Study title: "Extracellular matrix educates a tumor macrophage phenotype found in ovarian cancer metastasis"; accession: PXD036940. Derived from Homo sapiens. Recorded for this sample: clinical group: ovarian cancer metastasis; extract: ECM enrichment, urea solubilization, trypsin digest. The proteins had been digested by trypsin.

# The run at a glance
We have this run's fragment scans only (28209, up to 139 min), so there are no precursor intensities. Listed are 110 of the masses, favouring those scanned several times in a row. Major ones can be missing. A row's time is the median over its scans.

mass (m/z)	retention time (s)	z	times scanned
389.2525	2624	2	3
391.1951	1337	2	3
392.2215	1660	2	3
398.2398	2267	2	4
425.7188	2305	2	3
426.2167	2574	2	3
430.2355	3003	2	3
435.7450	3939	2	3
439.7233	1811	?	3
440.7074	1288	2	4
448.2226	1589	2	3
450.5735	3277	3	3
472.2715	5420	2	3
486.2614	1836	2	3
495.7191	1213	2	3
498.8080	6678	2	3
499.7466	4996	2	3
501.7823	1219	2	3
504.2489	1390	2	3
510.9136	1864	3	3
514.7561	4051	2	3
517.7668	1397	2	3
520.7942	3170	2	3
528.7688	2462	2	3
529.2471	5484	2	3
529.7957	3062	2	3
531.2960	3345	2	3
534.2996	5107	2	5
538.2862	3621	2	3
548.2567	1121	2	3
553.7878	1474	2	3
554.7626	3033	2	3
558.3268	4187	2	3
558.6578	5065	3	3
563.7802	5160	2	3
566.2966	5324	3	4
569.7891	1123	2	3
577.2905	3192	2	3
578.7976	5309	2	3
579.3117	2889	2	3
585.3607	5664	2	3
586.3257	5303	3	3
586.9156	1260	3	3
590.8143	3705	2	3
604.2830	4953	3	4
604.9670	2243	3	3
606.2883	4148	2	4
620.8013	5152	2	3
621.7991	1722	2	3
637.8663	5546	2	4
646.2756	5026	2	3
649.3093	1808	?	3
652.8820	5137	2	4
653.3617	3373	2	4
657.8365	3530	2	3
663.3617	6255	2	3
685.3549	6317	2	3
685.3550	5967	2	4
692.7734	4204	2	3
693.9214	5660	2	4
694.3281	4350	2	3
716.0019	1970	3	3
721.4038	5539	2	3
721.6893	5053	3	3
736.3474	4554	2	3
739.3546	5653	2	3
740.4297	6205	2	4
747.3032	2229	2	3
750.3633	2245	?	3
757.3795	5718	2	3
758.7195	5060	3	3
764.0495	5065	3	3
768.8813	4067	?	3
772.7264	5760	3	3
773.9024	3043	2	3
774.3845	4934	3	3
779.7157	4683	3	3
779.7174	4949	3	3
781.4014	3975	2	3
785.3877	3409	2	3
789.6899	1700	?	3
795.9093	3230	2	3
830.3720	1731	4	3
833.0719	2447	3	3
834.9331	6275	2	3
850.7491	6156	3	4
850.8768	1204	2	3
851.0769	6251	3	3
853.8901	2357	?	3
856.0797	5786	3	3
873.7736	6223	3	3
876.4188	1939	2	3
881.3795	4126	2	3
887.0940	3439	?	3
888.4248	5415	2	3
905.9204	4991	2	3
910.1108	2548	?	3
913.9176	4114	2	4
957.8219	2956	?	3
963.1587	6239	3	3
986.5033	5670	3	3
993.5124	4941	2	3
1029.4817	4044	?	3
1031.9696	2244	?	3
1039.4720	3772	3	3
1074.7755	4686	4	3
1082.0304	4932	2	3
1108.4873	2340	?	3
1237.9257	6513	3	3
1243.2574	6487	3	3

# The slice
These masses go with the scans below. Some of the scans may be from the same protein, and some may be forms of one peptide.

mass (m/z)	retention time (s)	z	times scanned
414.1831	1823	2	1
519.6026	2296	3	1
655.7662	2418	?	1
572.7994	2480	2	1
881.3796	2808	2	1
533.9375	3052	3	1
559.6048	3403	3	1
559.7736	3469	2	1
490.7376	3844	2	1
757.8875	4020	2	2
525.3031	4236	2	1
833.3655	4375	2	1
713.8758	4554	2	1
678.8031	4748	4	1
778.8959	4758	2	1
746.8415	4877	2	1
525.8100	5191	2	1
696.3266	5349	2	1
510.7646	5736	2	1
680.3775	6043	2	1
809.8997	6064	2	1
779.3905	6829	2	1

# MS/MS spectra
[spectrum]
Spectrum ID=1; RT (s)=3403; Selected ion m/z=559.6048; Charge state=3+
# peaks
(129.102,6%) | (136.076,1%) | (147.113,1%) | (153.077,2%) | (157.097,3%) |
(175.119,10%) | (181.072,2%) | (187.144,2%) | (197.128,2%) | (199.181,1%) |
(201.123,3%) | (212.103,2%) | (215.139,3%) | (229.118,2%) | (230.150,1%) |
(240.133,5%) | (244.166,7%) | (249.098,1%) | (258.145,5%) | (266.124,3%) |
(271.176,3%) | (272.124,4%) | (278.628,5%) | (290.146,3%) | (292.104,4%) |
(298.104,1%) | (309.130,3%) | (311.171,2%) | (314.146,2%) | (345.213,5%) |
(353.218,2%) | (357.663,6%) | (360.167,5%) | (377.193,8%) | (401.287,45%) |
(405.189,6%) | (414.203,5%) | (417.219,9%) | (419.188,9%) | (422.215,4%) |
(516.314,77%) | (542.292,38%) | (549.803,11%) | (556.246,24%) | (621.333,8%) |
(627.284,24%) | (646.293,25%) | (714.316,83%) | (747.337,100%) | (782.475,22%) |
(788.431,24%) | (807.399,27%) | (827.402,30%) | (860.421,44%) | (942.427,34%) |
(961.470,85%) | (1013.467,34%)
Putative peptide: [+43.0058]-HQLLEADISAHEDR, probable, 90%
Source protein: Spectrin alpha chain, non-erythrocytic 1 (SPTAN1, Q13813)
Assignments: 175.12 -> y1+, 290.15 -> y2+, 419.19 -> y3+, 556.25 -> y4+, 278.63 -> y4++, 627.28 -> y5+, 314.15 -> y5++, 714.32 -> y6+, 357.66 -> y6++, 827.40 -> y7+, 414.20 -> y7++, 942.43 -> y8+, 1013.47 -> y9+, 181.07 -> b1+, 309.13 -> b2+, 422.22 -> b3+, 292.10 -> b2-NH3+, 405.19 -> b3-NH3+, 153.08 -> a1+

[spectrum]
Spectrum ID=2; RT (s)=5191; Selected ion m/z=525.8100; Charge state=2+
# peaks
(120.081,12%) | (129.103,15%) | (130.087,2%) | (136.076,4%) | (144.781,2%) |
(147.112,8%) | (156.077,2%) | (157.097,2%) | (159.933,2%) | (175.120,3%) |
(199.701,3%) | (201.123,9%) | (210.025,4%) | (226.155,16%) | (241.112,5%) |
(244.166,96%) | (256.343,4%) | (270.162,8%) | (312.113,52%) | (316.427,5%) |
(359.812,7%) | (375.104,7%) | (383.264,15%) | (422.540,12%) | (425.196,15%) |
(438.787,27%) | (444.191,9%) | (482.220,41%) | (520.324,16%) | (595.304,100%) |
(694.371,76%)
Putative peptide: [+43.0058]-MHLGLVIPK, probable, 90%
Source protein: Aspartyl/asparaginyl beta-hydroxylase (ASPH, Q12797)
Assignments: 147.11 -> y1+, 244.17 -> y2+, 438.79 -> y8++, 312.11 -> b2+, 425.20 -> b3+, 482.22 -> b4+, 595.30 -> b5+, 694.37 -> b6+, 129.10 -> y1-H2O+, 130.09 -> y1-NH3+, 226.16 -> y2-H2O+, 383.26 -> internal LGLV

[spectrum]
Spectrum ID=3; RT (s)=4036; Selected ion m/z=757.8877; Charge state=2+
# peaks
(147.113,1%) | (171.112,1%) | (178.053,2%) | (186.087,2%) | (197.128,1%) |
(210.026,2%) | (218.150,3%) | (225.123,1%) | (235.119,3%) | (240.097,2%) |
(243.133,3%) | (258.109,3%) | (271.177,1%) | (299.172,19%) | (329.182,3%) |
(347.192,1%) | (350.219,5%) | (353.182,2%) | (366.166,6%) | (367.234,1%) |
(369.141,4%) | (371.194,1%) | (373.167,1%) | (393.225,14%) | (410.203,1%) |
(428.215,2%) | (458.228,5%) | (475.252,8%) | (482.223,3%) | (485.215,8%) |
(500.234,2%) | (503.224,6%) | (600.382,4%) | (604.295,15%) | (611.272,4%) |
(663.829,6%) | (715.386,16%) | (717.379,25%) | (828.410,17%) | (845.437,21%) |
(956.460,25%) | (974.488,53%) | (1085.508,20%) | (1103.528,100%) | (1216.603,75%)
Putative peptide: IGQLEEQLEQEAK, secure, 99%
Source protein: Myosin-10 (MYH10, P35580)
Assignments: 147.11 -> y1+, 218.15 -> y2+, 347.19 -> y3+, 475.25 -> y4+, 604.30 -> y5+, 717.38 -> y6+, 845.44 -> y7+, 974.49 -> y8+, 1103.53 -> y9+, 1216.60 -> y10+, 171.11 -> b2+, 299.17 -> b3+, 329.18 -> y3-H2O+, 458.23 -> y4-NH3+, 828.41 -> y7-NH3+, 956.46 -> y8-H2O+, 1085.51 -> y9-H2O+, 663.83 -> y11-H2O++, 271.18 -> a3+, 186.09 -> internal GQ, 225.12 -> internal LE-H2O, 240.10 -> internal EQ-H2O, 243.13 -> internal LE, 258.11 -> internal EQ, 353.18 -> internal QLE-H2O, 371.19 -> internal QLE, 428.22 -> internal GQLE, 500.23 -> internal QLEE

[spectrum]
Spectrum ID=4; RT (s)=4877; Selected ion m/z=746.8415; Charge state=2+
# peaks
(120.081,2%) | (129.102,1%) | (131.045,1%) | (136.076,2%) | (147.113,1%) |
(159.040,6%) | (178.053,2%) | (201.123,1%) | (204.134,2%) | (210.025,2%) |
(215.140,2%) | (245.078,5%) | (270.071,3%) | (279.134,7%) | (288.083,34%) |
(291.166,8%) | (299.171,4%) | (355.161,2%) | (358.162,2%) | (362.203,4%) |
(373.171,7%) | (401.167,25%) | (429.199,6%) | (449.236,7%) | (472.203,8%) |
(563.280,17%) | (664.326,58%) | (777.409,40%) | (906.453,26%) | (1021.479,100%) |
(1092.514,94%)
Putative peptide: [+43.0058]-DELADEITNSASGK, probable, 85%
Source protein: Myosin-10 (MYH10, P35580)
Assignments: 147.11 -> y1+, 204.13 -> y2+, 291.17 -> y3+, 362.20 -> y4+, 449.24 -> y5+, 563.28 -> y6+, 664.33 -> y7+, 777.41 -> y8+, 906.45 -> y9+, 1021.48 -> y10+, 1092.51 -> y11+, 159.04 -> b1+, 288.08 -> b2+, 401.17 -> b3+, 472.20 -> b4+, 129.10 -> y1-H2O+, 270.07 -> b2-H2O+, 131.05 -> a1+, 373.17 -> a3+, 215.14 -> internal IT, 245.08 -> internal DE, 358.16 -> internal DEI, 429.20 -> internal ELAD

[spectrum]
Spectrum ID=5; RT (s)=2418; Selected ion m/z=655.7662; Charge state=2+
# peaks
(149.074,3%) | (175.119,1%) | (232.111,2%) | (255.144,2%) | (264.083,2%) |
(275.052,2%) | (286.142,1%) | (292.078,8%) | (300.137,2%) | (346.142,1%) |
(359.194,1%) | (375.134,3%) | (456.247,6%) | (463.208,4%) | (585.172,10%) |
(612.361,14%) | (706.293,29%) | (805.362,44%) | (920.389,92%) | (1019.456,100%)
Putative peptide: MC[+57.0215]VDVNEC[+57.0215]QR, secure, 99%
Source protein: Fibulin-1 (FBLN1, P23142)
Assignments: 175.12 -> y1+, 463.21 -> y3+, 706.29 -> y5+, 805.36 -> y6+, 920.39 -> y7+, 1019.46 -> y8+, 292.08 -> b2+, 264.08 -> a2+, 375.13 -> internal C[+57.0215]VD

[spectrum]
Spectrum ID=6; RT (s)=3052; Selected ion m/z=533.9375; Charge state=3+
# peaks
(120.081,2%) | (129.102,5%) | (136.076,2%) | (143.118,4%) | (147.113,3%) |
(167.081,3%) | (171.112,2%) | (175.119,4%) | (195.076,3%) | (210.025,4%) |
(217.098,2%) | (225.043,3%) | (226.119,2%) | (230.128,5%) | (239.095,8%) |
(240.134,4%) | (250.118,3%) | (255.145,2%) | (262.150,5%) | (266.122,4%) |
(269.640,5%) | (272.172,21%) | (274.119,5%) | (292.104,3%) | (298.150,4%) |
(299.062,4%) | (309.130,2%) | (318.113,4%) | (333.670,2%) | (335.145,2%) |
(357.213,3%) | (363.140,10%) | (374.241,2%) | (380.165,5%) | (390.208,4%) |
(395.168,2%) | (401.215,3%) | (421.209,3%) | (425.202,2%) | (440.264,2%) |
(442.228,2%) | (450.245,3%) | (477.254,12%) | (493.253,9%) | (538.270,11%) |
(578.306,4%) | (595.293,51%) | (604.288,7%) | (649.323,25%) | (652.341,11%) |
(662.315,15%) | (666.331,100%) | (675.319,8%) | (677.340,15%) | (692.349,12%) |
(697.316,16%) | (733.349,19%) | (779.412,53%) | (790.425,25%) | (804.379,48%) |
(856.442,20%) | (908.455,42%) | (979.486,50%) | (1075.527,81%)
Putative peptide: [+43.0058]-HQALQAEIAGHEPR, probable, 85%
Source protein: Spectrin alpha chain, non-erythrocytic 1 (SPTAN1, Q13813)
Assignments: 175.12 -> y1+, 272.17 -> y2+, 401.22 -> y3+, 538.27 -> y4+, 269.64 -> y4++, 595.29 -> y5+, 298.15 -> y5++, 666.33 -> y6+, 333.67 -> y6++, 779.41 -> y7+, 390.21 -> y7++, 908.46 -> y8+, 979.49 -> y9+, 309.13 -> b2+, 380.17 -> b3+, 493.25 -> b4+, 692.35 -> b6+, 255.15 -> y2-NH3+, 292.10 -> b2-NH3+, 363.14 -> b3-NH3+, 604.29 -> b5-NH3+, 675.32 -> b6-NH3+, 395.17 -> internal AGHE, 442.23 -> internal LQAE

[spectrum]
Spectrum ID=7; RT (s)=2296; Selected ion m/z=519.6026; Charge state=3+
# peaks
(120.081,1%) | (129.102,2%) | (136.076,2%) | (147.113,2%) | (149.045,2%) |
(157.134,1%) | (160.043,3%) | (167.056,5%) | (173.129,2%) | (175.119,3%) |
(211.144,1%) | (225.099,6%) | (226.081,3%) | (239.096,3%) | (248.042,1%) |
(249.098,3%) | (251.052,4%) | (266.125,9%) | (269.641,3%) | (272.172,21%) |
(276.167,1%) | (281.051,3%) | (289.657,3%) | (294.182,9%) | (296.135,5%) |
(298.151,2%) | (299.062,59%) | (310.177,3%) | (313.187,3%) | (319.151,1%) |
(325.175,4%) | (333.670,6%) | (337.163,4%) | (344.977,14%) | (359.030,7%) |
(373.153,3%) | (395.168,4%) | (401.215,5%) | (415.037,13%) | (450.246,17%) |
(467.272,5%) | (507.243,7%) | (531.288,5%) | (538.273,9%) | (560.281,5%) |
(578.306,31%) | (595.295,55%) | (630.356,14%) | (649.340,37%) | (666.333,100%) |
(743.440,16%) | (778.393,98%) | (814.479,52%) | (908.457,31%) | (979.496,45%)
Relative to scan 6, this peptide measures about 43.00 Da lighter. Shared peaks include that scan's y4+, y4++, y5+, y5++, y6+, y6++, y8+ and y9+. Moved by the same mass: that scan's b2+ to 266.13, b3+ to 337.16, b4+ to 450.25, b6+ to 649.34.
Putative peptide: HQALQAEIAGHEPR, secure, 99%
Source protein: Spectrin alpha chain, non-erythrocytic 1 (SPTAN1, Q13813)
Assignments: 175.12 -> y1+, 272.17 -> y2+, 401.22 -> y3+, 538.27 -> y4+, 269.64 -> y4++, 595.30 -> y5+, 298.15 -> y5++, 666.33 -> y6+, 333.67 -> y6++, 908.46 -> y8+, 979.50 -> y9+, 266.13 -> b2+, 337.16 -> b3+, 450.25 -> b4+, 578.31 -> b5+, 289.66 -> b5++, 649.34 -> b6+, 325.18 -> b6++, 778.39 -> b7+, 249.10 -> b2-NH3+, 319.15 -> b3-H2O+, 313.19 -> internal QAL, 395.17 -> internal AGHE

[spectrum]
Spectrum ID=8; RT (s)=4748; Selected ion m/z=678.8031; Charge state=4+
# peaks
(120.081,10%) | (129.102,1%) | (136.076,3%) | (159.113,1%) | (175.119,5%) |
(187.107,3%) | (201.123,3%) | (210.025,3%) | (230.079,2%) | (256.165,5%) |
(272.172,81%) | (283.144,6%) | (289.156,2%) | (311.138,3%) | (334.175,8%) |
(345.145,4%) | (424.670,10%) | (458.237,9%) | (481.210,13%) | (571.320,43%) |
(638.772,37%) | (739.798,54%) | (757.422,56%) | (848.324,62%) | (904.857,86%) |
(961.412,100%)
Putative peptide: HN[+0.9840]NDTQHIWESDSNEFSVIADPR, outside chance, 35%; else HNN[+0.9840]DTQHIWESDSNEFSVIADPR, outside chance, 30%; else HNNDTQ[+0.9840]HIWESDSNEFSVIADPR, outside chance, 20%
The doubt is over which residue is modified.
Source protein: Endoplasmin (HSP90B1, P14625)
Assignments (best match): 175.12 -> y1+, 272.17 -> y2+, 458.24 -> y4+, 571.32 -> y5+, 757.42 -> y7+, 848.32 -> b7+, 424.67 -> b7++, 961.41 -> b8+, 481.21 -> b8++, 638.77 -> b10++, 739.80 -> b12++, 904.86 -> b15++, 159.11 -> internal SV-CO, 187.11 -> internal SV, 230.08 -> internal N[+0.9840]N, 334.18 -> internal FSV, 120.08 -> immonium F

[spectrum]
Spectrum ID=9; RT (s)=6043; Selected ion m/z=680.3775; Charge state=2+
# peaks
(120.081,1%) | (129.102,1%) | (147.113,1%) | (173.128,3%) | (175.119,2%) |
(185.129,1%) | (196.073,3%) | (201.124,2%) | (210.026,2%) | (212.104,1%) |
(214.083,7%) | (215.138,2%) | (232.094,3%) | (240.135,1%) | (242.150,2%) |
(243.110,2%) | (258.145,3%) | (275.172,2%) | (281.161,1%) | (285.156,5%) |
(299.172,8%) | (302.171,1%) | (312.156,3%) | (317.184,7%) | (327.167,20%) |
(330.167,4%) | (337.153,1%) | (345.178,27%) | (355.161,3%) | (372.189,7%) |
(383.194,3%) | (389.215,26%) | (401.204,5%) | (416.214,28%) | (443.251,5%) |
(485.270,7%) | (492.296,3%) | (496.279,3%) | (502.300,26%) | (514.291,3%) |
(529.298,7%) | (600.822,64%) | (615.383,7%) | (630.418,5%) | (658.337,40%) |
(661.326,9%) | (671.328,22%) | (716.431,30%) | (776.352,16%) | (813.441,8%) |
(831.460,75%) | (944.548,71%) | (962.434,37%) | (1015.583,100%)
Putative peptide: [+43.0058]-TSIAIDTIINQK, probable, 90%
Source protein: ATP synthase F(1) complex subunit alpha, mitochondrial (ATP5F1A, P25705)
Assignments: 147.11 -> y1+, 275.17 -> y2+, 389.22 -> y3+, 502.30 -> y4+, 615.38 -> y5+, 716.43 -> y6+, 831.46 -> y7+, 944.55 -> y8+, 1015.58 -> y9+, 232.09 -> b2+, 345.18 -> b3+, 416.21 -> b4+, 529.30 -> b5+, 129.10 -> y1-H2O+, 258.15 -> y2-NH3+, 372.19 -> y3-NH3+, 485.27 -> y4-NH3+, 813.44 -> y7-H2O+, 214.08 -> b2-H2O+, 327.17 -> b3-H2O+, 317.18 -> a3+, 173.13 -> internal SI-CO, 185.13 -> internal IA, 201.12 -> internal SI, 215.14 -> internal TI, 243.11 -> internal NQ, 312.16 -> internal IDT-H2O, 330.17 -> internal IDT, 401.20 -> internal AIDT, 443.25 -> internal IDTI

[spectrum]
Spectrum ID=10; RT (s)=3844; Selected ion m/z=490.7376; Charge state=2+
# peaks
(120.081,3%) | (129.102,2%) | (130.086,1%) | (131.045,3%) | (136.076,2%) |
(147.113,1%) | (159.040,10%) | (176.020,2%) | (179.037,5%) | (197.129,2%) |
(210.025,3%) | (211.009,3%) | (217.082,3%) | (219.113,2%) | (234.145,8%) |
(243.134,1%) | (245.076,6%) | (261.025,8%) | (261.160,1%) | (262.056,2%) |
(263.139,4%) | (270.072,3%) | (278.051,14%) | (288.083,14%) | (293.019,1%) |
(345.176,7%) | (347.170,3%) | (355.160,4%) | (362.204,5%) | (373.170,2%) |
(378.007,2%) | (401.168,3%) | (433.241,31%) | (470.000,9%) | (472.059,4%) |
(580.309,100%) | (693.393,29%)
Putative peptide: [+43.0058]-DEIFAQSK, probable, 85%
Source protein: Myosin-10 (MYH10, P35580)
Assignments: 147.11 -> y1+, 234.15 -> y2+, 362.20 -> y3+, 433.24 -> y4+, 580.31 -> y5+, 693.39 -> y6+, 159.04 -> b1+, 288.08 -> b2+, 401.17 -> b3+, 129.10 -> y1-H2O+, 130.09 -> y1-NH3+, 345.18 -> y3-NH3+, 270.07 -> b2-H2O+, 131.05 -> a1+, 373.17 -> a3+, 219.11 -> internal FA, 243.13 -> internal EI, 261.16 -> internal IF, 347.17 -> internal FAQ, 120.08 -> immonium F

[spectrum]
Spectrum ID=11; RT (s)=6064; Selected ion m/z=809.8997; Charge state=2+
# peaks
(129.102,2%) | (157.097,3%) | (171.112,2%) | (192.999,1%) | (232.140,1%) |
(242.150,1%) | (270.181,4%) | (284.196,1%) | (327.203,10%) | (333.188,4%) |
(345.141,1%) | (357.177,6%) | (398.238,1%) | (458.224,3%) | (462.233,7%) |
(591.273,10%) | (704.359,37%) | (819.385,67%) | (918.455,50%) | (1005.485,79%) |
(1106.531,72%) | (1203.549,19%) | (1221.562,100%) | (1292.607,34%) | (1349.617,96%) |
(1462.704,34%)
Putative peptide: [+43.0058]-ILGADTSVDLEETGR, probable, 85%
Source protein: ATP synthase F(1) complex subunit alpha, mitochondrial (ATP5F1A, P25705)
Assignments: 232.14 -> y2+, 333.19 -> y3+, 462.23 -> y4+, 591.27 -> y5+, 704.36 -> y6+, 819.39 -> y7+, 918.46 -> y8+, 1005.49 -> y9+, 1106.53 -> y10+, 1221.56 -> y11+, 1292.61 -> y12+, 1349.62 -> y13+, 1462.70 -> y14+, 157.10 -> b1+, 270.18 -> b2+, 327.20 -> b3+, 398.24 -> b4+, 1203.55 -> y11-H2O+, 129.10 -> a1+, 171.11 -> internal LG, 242.15 -> internal LGA, 345.14 -> internal GADT, 357.18 -> internal LGAD

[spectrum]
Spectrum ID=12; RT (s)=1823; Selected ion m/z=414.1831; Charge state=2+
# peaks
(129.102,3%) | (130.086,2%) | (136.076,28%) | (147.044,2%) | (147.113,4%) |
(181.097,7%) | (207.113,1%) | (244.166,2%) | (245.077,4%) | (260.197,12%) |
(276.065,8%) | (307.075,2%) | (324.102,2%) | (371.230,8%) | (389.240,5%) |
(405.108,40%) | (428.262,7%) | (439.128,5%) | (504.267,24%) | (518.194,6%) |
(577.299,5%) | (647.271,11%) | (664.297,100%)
Putative peptide: no peptide assigned

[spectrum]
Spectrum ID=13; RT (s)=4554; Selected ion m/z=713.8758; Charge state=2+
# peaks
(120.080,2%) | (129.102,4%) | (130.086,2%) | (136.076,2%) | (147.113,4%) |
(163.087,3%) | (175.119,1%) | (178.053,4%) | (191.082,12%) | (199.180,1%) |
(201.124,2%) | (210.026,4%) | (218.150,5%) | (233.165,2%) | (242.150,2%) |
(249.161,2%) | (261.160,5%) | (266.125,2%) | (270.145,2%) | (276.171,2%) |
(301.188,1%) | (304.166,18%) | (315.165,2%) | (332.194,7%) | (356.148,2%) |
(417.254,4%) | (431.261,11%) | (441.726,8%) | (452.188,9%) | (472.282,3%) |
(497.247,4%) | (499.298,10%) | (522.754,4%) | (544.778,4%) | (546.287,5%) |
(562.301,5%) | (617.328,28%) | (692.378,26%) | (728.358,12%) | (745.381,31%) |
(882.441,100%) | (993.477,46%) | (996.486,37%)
Putative peptide: [+43.0058]-FLLQHQADVNAK, probable, 90%
Source protein: Ankyrin-1 (ANK1, P16157)
Assignments: 147.11 -> y1+, 218.15 -> y2+, 332.19 -> y3+, 431.26 -> y4+, 546.29 -> y5+, 617.33 -> y6+, 745.38 -> y7+, 882.44 -> y8+, 441.73 -> y8++, 562.30 -> y10++, 191.08 -> b1+, 304.17 -> b2+, 417.25 -> b3+, 996.49 -> b8+, 129.10 -> y1-H2O+, 130.09 -> y1-NH3+, 201.12 -> y2-NH3+, 315.17 -> y3-NH3+, 728.36 -> y7-NH3+, 993.48 -> y9-NH3+, 497.25 -> y9-NH3++, 163.09 -> a1+, 276.17 -> a2+, 242.15 -> internal LQ, 266.13 -> internal QH, 452.19 -> internal HQAD, 120.08 -> immonium F

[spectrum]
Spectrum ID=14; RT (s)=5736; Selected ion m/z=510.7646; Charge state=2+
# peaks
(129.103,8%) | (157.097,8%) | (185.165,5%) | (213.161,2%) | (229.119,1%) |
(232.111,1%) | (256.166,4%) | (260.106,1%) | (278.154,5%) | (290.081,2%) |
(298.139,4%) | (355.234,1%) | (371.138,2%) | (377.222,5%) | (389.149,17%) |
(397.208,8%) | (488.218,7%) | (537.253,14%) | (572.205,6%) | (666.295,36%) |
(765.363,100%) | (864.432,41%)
Putative peptide: [+43.0058]-LVVEC[+57.0215]VMK, probable, 85%
Source protein: Fatty acid-binding protein, adipocyte (FABP4, P15090)
Assignments: 278.15 -> y2+, 377.22 -> y3+, 537.25 -> y4+, 666.30 -> y5+, 765.36 -> y6+, 864.43 -> y7+, 157.10 -> b1+, 256.17 -> b2+, 355.23 -> b3+, 129.10 -> a1+, 229.12 -> internal VE, 232.11 -> internal C[+57.0215]V-CO, 260.11 -> internal C[+57.0215]V, 290.08 -> internal EC[+57.0215], 371.14 -> internal VEC[+57.0215]-H2O, 389.15 -> internal VEC[+57.0215], 488.22 -> internal VVEC[+57.0215]

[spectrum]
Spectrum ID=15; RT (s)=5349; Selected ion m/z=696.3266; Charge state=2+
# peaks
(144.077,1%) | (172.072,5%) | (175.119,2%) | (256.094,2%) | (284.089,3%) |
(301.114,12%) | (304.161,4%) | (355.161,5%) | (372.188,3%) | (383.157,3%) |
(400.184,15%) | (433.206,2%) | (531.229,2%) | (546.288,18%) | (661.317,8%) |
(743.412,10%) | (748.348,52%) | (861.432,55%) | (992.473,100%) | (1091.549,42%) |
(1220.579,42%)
Putative peptide: [+43.0058]-QEVMISDLEER, favoured, 70%
Source protein: Myosin-10 (MYH10, P35580), if the peptide is right
Assignments: 175.12 -> y1+, 304.16 -> y2+, 433.21 -> y3+, 546.29 -> y4+, 661.32 -> y5+, 748.35 -> y6+, 861.43 -> y7+, 992.47 -> y8+, 1091.55 -> y9+, 1220.58 -> y10+, 172.07 -> b1+, 301.11 -> b2+, 400.18 -> b3+, 531.23 -> b4+, 284.09 -> b2-NH3+, 383.16 -> b3-NH3+, 144.08 -> a1+, 372.19 -> a3+

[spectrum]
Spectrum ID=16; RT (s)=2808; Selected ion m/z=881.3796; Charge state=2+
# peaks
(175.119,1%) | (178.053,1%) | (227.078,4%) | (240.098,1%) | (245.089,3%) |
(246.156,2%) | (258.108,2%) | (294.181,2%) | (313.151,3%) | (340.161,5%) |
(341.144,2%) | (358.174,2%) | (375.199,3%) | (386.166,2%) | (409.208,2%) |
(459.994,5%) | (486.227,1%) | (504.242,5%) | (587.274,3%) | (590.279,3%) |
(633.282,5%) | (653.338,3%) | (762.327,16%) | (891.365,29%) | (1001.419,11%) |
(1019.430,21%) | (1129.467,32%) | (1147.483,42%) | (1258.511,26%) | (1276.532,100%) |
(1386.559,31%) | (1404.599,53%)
Putative peptide: [+43.0058]-NSLQEQQEEEEEAR, probable, 85%
Source protein: Myosin-10 (MYH10, P35580)
Assignments: 175.12 -> y1+, 246.16 -> y2+, 375.20 -> y3+, 504.24 -> y4+, 633.28 -> y5+, 762.33 -> y6+, 891.37 -> y7+, 1019.43 -> y8+, 1147.48 -> y9+, 1276.53 -> y10+, 1404.60 -> y11+, 245.09 -> b2+, 358.17 -> b3+, 486.23 -> b4+, 1129.47 -> b9+, 1258.51 -> b10+, 1001.42 -> y8-H2O+, 1386.56 -> y11-H2O+, 227.08 -> b2-H2O+, 340.16 -> b3-H2O+, 341.14 -> b3-NH3+, 240.10 -> internal QE-H2O, 258.11 -> internal QE, 386.17 -> internal QEQ

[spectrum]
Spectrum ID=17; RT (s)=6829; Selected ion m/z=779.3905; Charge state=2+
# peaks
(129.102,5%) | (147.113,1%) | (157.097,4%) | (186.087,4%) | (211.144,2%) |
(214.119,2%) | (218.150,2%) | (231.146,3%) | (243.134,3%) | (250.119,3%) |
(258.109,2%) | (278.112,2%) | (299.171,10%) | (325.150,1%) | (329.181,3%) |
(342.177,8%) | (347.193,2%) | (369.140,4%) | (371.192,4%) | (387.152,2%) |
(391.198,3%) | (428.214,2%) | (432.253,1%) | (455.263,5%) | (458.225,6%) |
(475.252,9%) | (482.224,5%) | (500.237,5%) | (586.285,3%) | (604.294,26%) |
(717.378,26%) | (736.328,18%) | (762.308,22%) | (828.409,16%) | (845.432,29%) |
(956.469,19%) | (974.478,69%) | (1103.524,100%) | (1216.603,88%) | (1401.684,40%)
Against scan 3, the neutral mass is about 43.01 Da heavier. Shared peaks include scan 3's y3+, y4+, y5+, y6+, y7+, y8+, y9+ and y10+. Shifted by that mass: scan 3's b2+ to 214.12, b3+ to 342.18.
Putative peptide: [+43.0058]-IGQLEEQLEQEAK, favoured, 80%
Source protein: Myosin-10 (MYH10, P35580), if the peptide is right
Assignments: 147.11 -> y1+, 218.15 -> y2+, 347.19 -> y3+, 475.25 -> y4+, 604.29 -> y5+, 717.38 -> y6+, 845.43 -> y7+, 974.48 -> y8+, 1103.52 -> y9+, 1216.60 -> y10+, 1401.68 -> y12+, 157.10 -> b1+, 214.12 -> b2+, 342.18 -> b3+, 455.26 -> b4+, 329.18 -> y3-H2O+, 458.23 -> y4-NH3+, 586.29 -> y5-H2O+, 828.41 -> y7-NH3+, 956.47 -> y8-H2O+, 325.15 -> b3-NH3+, 129.10 -> a1+, 186.09 -> internal GQ, 243.13 -> internal LE, 258.11 -> internal EQ, 299.17 -> internal GQL, 369.14 -> internal EEQ-H2O, 371.19 -> internal QLE, 387.15 -> internal EEQ, 428.21 -> internal GQLE, 500.24 -> internal QLEE

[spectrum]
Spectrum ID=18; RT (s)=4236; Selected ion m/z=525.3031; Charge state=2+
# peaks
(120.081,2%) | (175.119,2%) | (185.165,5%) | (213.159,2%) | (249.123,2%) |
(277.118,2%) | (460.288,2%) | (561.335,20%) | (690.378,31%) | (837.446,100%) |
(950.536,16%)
Putative peptide: VLFETATLR, secure, 99%
Source protein: Endoplasmin (HSP90B1, P14625)
Assignments: 175.12 -> y1+, 460.29 -> y4+, 561.34 -> y5+, 690.38 -> y6+, 837.45 -> y7+, 950.54 -> y8+, 213.16 -> b2+, 185.17 -> a2+, 249.12 -> internal FE-CO, 277.12 -> internal FE, 120.08 -> immonium F

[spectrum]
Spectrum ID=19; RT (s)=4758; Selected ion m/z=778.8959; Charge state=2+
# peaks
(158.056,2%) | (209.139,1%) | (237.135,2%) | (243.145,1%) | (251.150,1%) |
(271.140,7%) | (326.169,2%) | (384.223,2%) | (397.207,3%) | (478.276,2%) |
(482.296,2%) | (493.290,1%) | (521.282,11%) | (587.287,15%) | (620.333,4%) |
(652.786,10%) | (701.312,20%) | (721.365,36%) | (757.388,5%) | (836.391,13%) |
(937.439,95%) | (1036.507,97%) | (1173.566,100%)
Putative peptide: [+43.0058]-NLLHVTDTGVGMTR, probable, 85%
Source protein: Endoplasmin (HSP90B1, P14625)
Assignments: 721.37 -> y7+, 836.39 -> y8+, 937.44 -> y9+, 1036.51 -> y10+, 1173.57 -> y11+, 587.29 -> y11++, 158.06 -> b1+, 271.14 -> b2+, 384.22 -> b3+, 521.28 -> b4+, 243.15 -> a2+, 493.29 -> a4+, 209.14 -> internal HV-CO, 237.14 -> internal HV, 251.15 -> internal LH

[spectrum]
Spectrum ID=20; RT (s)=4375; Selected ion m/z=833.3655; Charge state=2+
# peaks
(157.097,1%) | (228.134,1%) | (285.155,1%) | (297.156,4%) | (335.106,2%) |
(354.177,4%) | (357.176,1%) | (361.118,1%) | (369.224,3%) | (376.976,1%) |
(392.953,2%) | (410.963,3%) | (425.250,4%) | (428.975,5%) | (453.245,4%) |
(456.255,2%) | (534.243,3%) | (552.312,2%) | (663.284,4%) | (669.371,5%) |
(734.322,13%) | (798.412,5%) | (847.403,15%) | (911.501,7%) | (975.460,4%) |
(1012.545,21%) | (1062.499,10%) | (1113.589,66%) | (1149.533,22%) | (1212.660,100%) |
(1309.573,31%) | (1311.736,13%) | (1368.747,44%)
Putative peptide: [+43.0058]-IAEC[+57.0215]SSQLAEEEEK, probable, 85%
Source protein: Myosin-10 (MYH10, P35580)
Assignments: 534.24 -> y4+, 663.28 -> y5+, 734.32 -> y6+, 847.40 -> y7+, 975.46 -> y8+, 1062.50 -> y9+, 1149.53 -> y10+, 1309.57 -> y11+, 157.10 -> b1+, 228.13 -> b2+, 357.18 -> b3+, 361.12 -> internal AEC[+57.0215]

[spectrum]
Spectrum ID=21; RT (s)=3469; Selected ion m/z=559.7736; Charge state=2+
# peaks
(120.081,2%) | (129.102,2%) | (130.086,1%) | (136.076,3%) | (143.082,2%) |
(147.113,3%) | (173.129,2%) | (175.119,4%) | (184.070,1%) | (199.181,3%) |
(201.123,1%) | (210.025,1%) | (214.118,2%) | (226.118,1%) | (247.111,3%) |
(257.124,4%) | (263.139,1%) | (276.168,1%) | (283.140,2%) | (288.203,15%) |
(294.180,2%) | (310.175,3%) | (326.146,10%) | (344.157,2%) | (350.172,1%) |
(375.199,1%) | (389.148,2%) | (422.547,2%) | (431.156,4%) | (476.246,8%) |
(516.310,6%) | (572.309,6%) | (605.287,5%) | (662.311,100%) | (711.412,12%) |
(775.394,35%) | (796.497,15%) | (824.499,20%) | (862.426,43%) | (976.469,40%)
Putative peptide: [+43.0058]-VNSLGETAER, probable, 85%
Source protein: Spectrin alpha chain, non-erythrocytic 1 (SPTAN1, Q13813)
Assignments: 175.12 -> y1+, 375.20 -> y3+, 476.25 -> y4+, 605.29 -> y5+, 662.31 -> y6+, 775.39 -> y7+, 862.43 -> y8+, 976.47 -> y9+, 143.08 -> b1+, 257.12 -> b2+, 344.16 -> b3+, 326.15 -> b3-H2O+, 173.13 -> internal SL-CO, 201.12 -> internal SL

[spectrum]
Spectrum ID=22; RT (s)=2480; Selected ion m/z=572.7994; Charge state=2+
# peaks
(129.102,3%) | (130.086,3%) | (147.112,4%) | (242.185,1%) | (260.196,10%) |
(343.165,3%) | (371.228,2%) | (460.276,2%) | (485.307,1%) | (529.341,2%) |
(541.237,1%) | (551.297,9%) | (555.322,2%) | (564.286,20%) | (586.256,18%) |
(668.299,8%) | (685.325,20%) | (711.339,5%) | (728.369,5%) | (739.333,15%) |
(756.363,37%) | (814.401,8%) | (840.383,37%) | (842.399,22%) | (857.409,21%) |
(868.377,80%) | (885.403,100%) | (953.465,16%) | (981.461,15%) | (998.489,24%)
Putative peptide: [+43.0058]-REQEVAELK, favoured, 70%
Source protein: Myosin-10 (MYH10, P35580), if the peptide is right
Assignments: 147.11 -> y1+, 260.20 -> y2+, 460.28 -> y4+, 586.26 -> b4+, 685.33 -> b5+, 343.17 -> b5++, 756.36 -> b6+, 885.40 -> b7+, 998.49 -> b8+, 129.10 -> y1-H2O+, 130.09 -> y1-NH3+, 242.19 -> y2-H2O+, 371.23 -> y3-H2O+, 668.30 -> b5-NH3+, 739.33 -> b6-NH3+, 868.38 -> b7-NH3+, 981.46 -> b8-NH3+, 728.37 -> a6+, 857.41 -> a7+, 564.29 -> precursor-NH3++

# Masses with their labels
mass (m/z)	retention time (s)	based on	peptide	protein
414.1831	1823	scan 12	unassigned	-
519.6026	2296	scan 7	HQALQAEIAGHEPR	SPTAN1
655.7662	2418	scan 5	MC[+57.0215]VDVNEC[+57.0215]QR	FBLN1
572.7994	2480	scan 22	[+43.0058]-REQEVAELK (uncertain)	MYH10, if the peptide is right
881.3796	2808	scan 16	[+43.0058]-NSLQEQQEEEEEAR	MYH10
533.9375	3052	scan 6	[+43.0058]-HQALQAEIAGHEPR	SPTAN1
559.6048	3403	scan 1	[+43.0058]-HQLLEADISAHEDR	SPTAN1
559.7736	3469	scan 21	[+43.0058]-VNSLGETAER	SPTAN1
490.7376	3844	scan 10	[+43.0058]-DEIFAQSK	MYH10
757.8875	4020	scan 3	IGQLEEQLEQEAK	MYH10
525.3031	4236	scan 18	VLFETATLR	HSP90B1
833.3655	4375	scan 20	[+43.0058]-IAEC[+57.0215]SSQLAEEEEK	MYH10
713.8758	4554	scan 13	[+43.0058]-FLLQHQADVNAK	ANK1
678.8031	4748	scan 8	HN[+0.9840]NDTQHIWESDSNEFSVIADPR (site uncertain)	HSP90B1
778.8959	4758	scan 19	[+43.0058]-NLLHVTDTGVGMTR	HSP90B1
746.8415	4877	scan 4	[+43.0058]-DELADEITNSASGK	MYH10
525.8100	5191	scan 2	[+43.0058]-MHLGLVIPK	ASPH
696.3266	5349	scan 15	[+43.0058]-QEVMISDLEER (uncertain)	MYH10, if the peptide is right
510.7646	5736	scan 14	[+43.0058]-LVVEC[+57.0215]VMK	FABP4
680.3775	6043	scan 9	[+43.0058]-TSIAIDTIINQK	ATP5F1A
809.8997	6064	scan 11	[+43.0058]-ILGADTSVDLEETGR	ATP5F1A
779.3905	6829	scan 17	[+43.0058]-IGQLEEQLEQEAK (uncertain)	MYH10, if the peptide is right

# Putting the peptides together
- Scans 1, 6, 7 and 21: 3 peptides of Spectrin alpha chain, non-erythrocytic 1 (SPTAN1, Q13813). These scans cover residues 826-839, 1289-1298 and 1700-1713 of its 2472 residues.
- Scans 3, 4, 10, 16 and 20: 5 peptides of Myosin-10 (MYH10, P35580). These scans cover residues 1008-1021, 1346-1359, 1669-1676, 1711-1724 and 1823-1835 of its 1976 residues. Scans 15, 17 and 22 may belong here too.
- Scans 8, 18 and 19: 3 peptides of Endoplasmin (HSP90B1, P14625). These scans cover residues 143-156, 215-237 and 716-724 of its 803 residues.
- Scans 9 and 11: 2 peptides of ATP synthase F(1) complex subunit alpha, mitochondrial (ATP5F1A, P25705). These scans cover residues 59-73 and 219-230 of its 553 residues.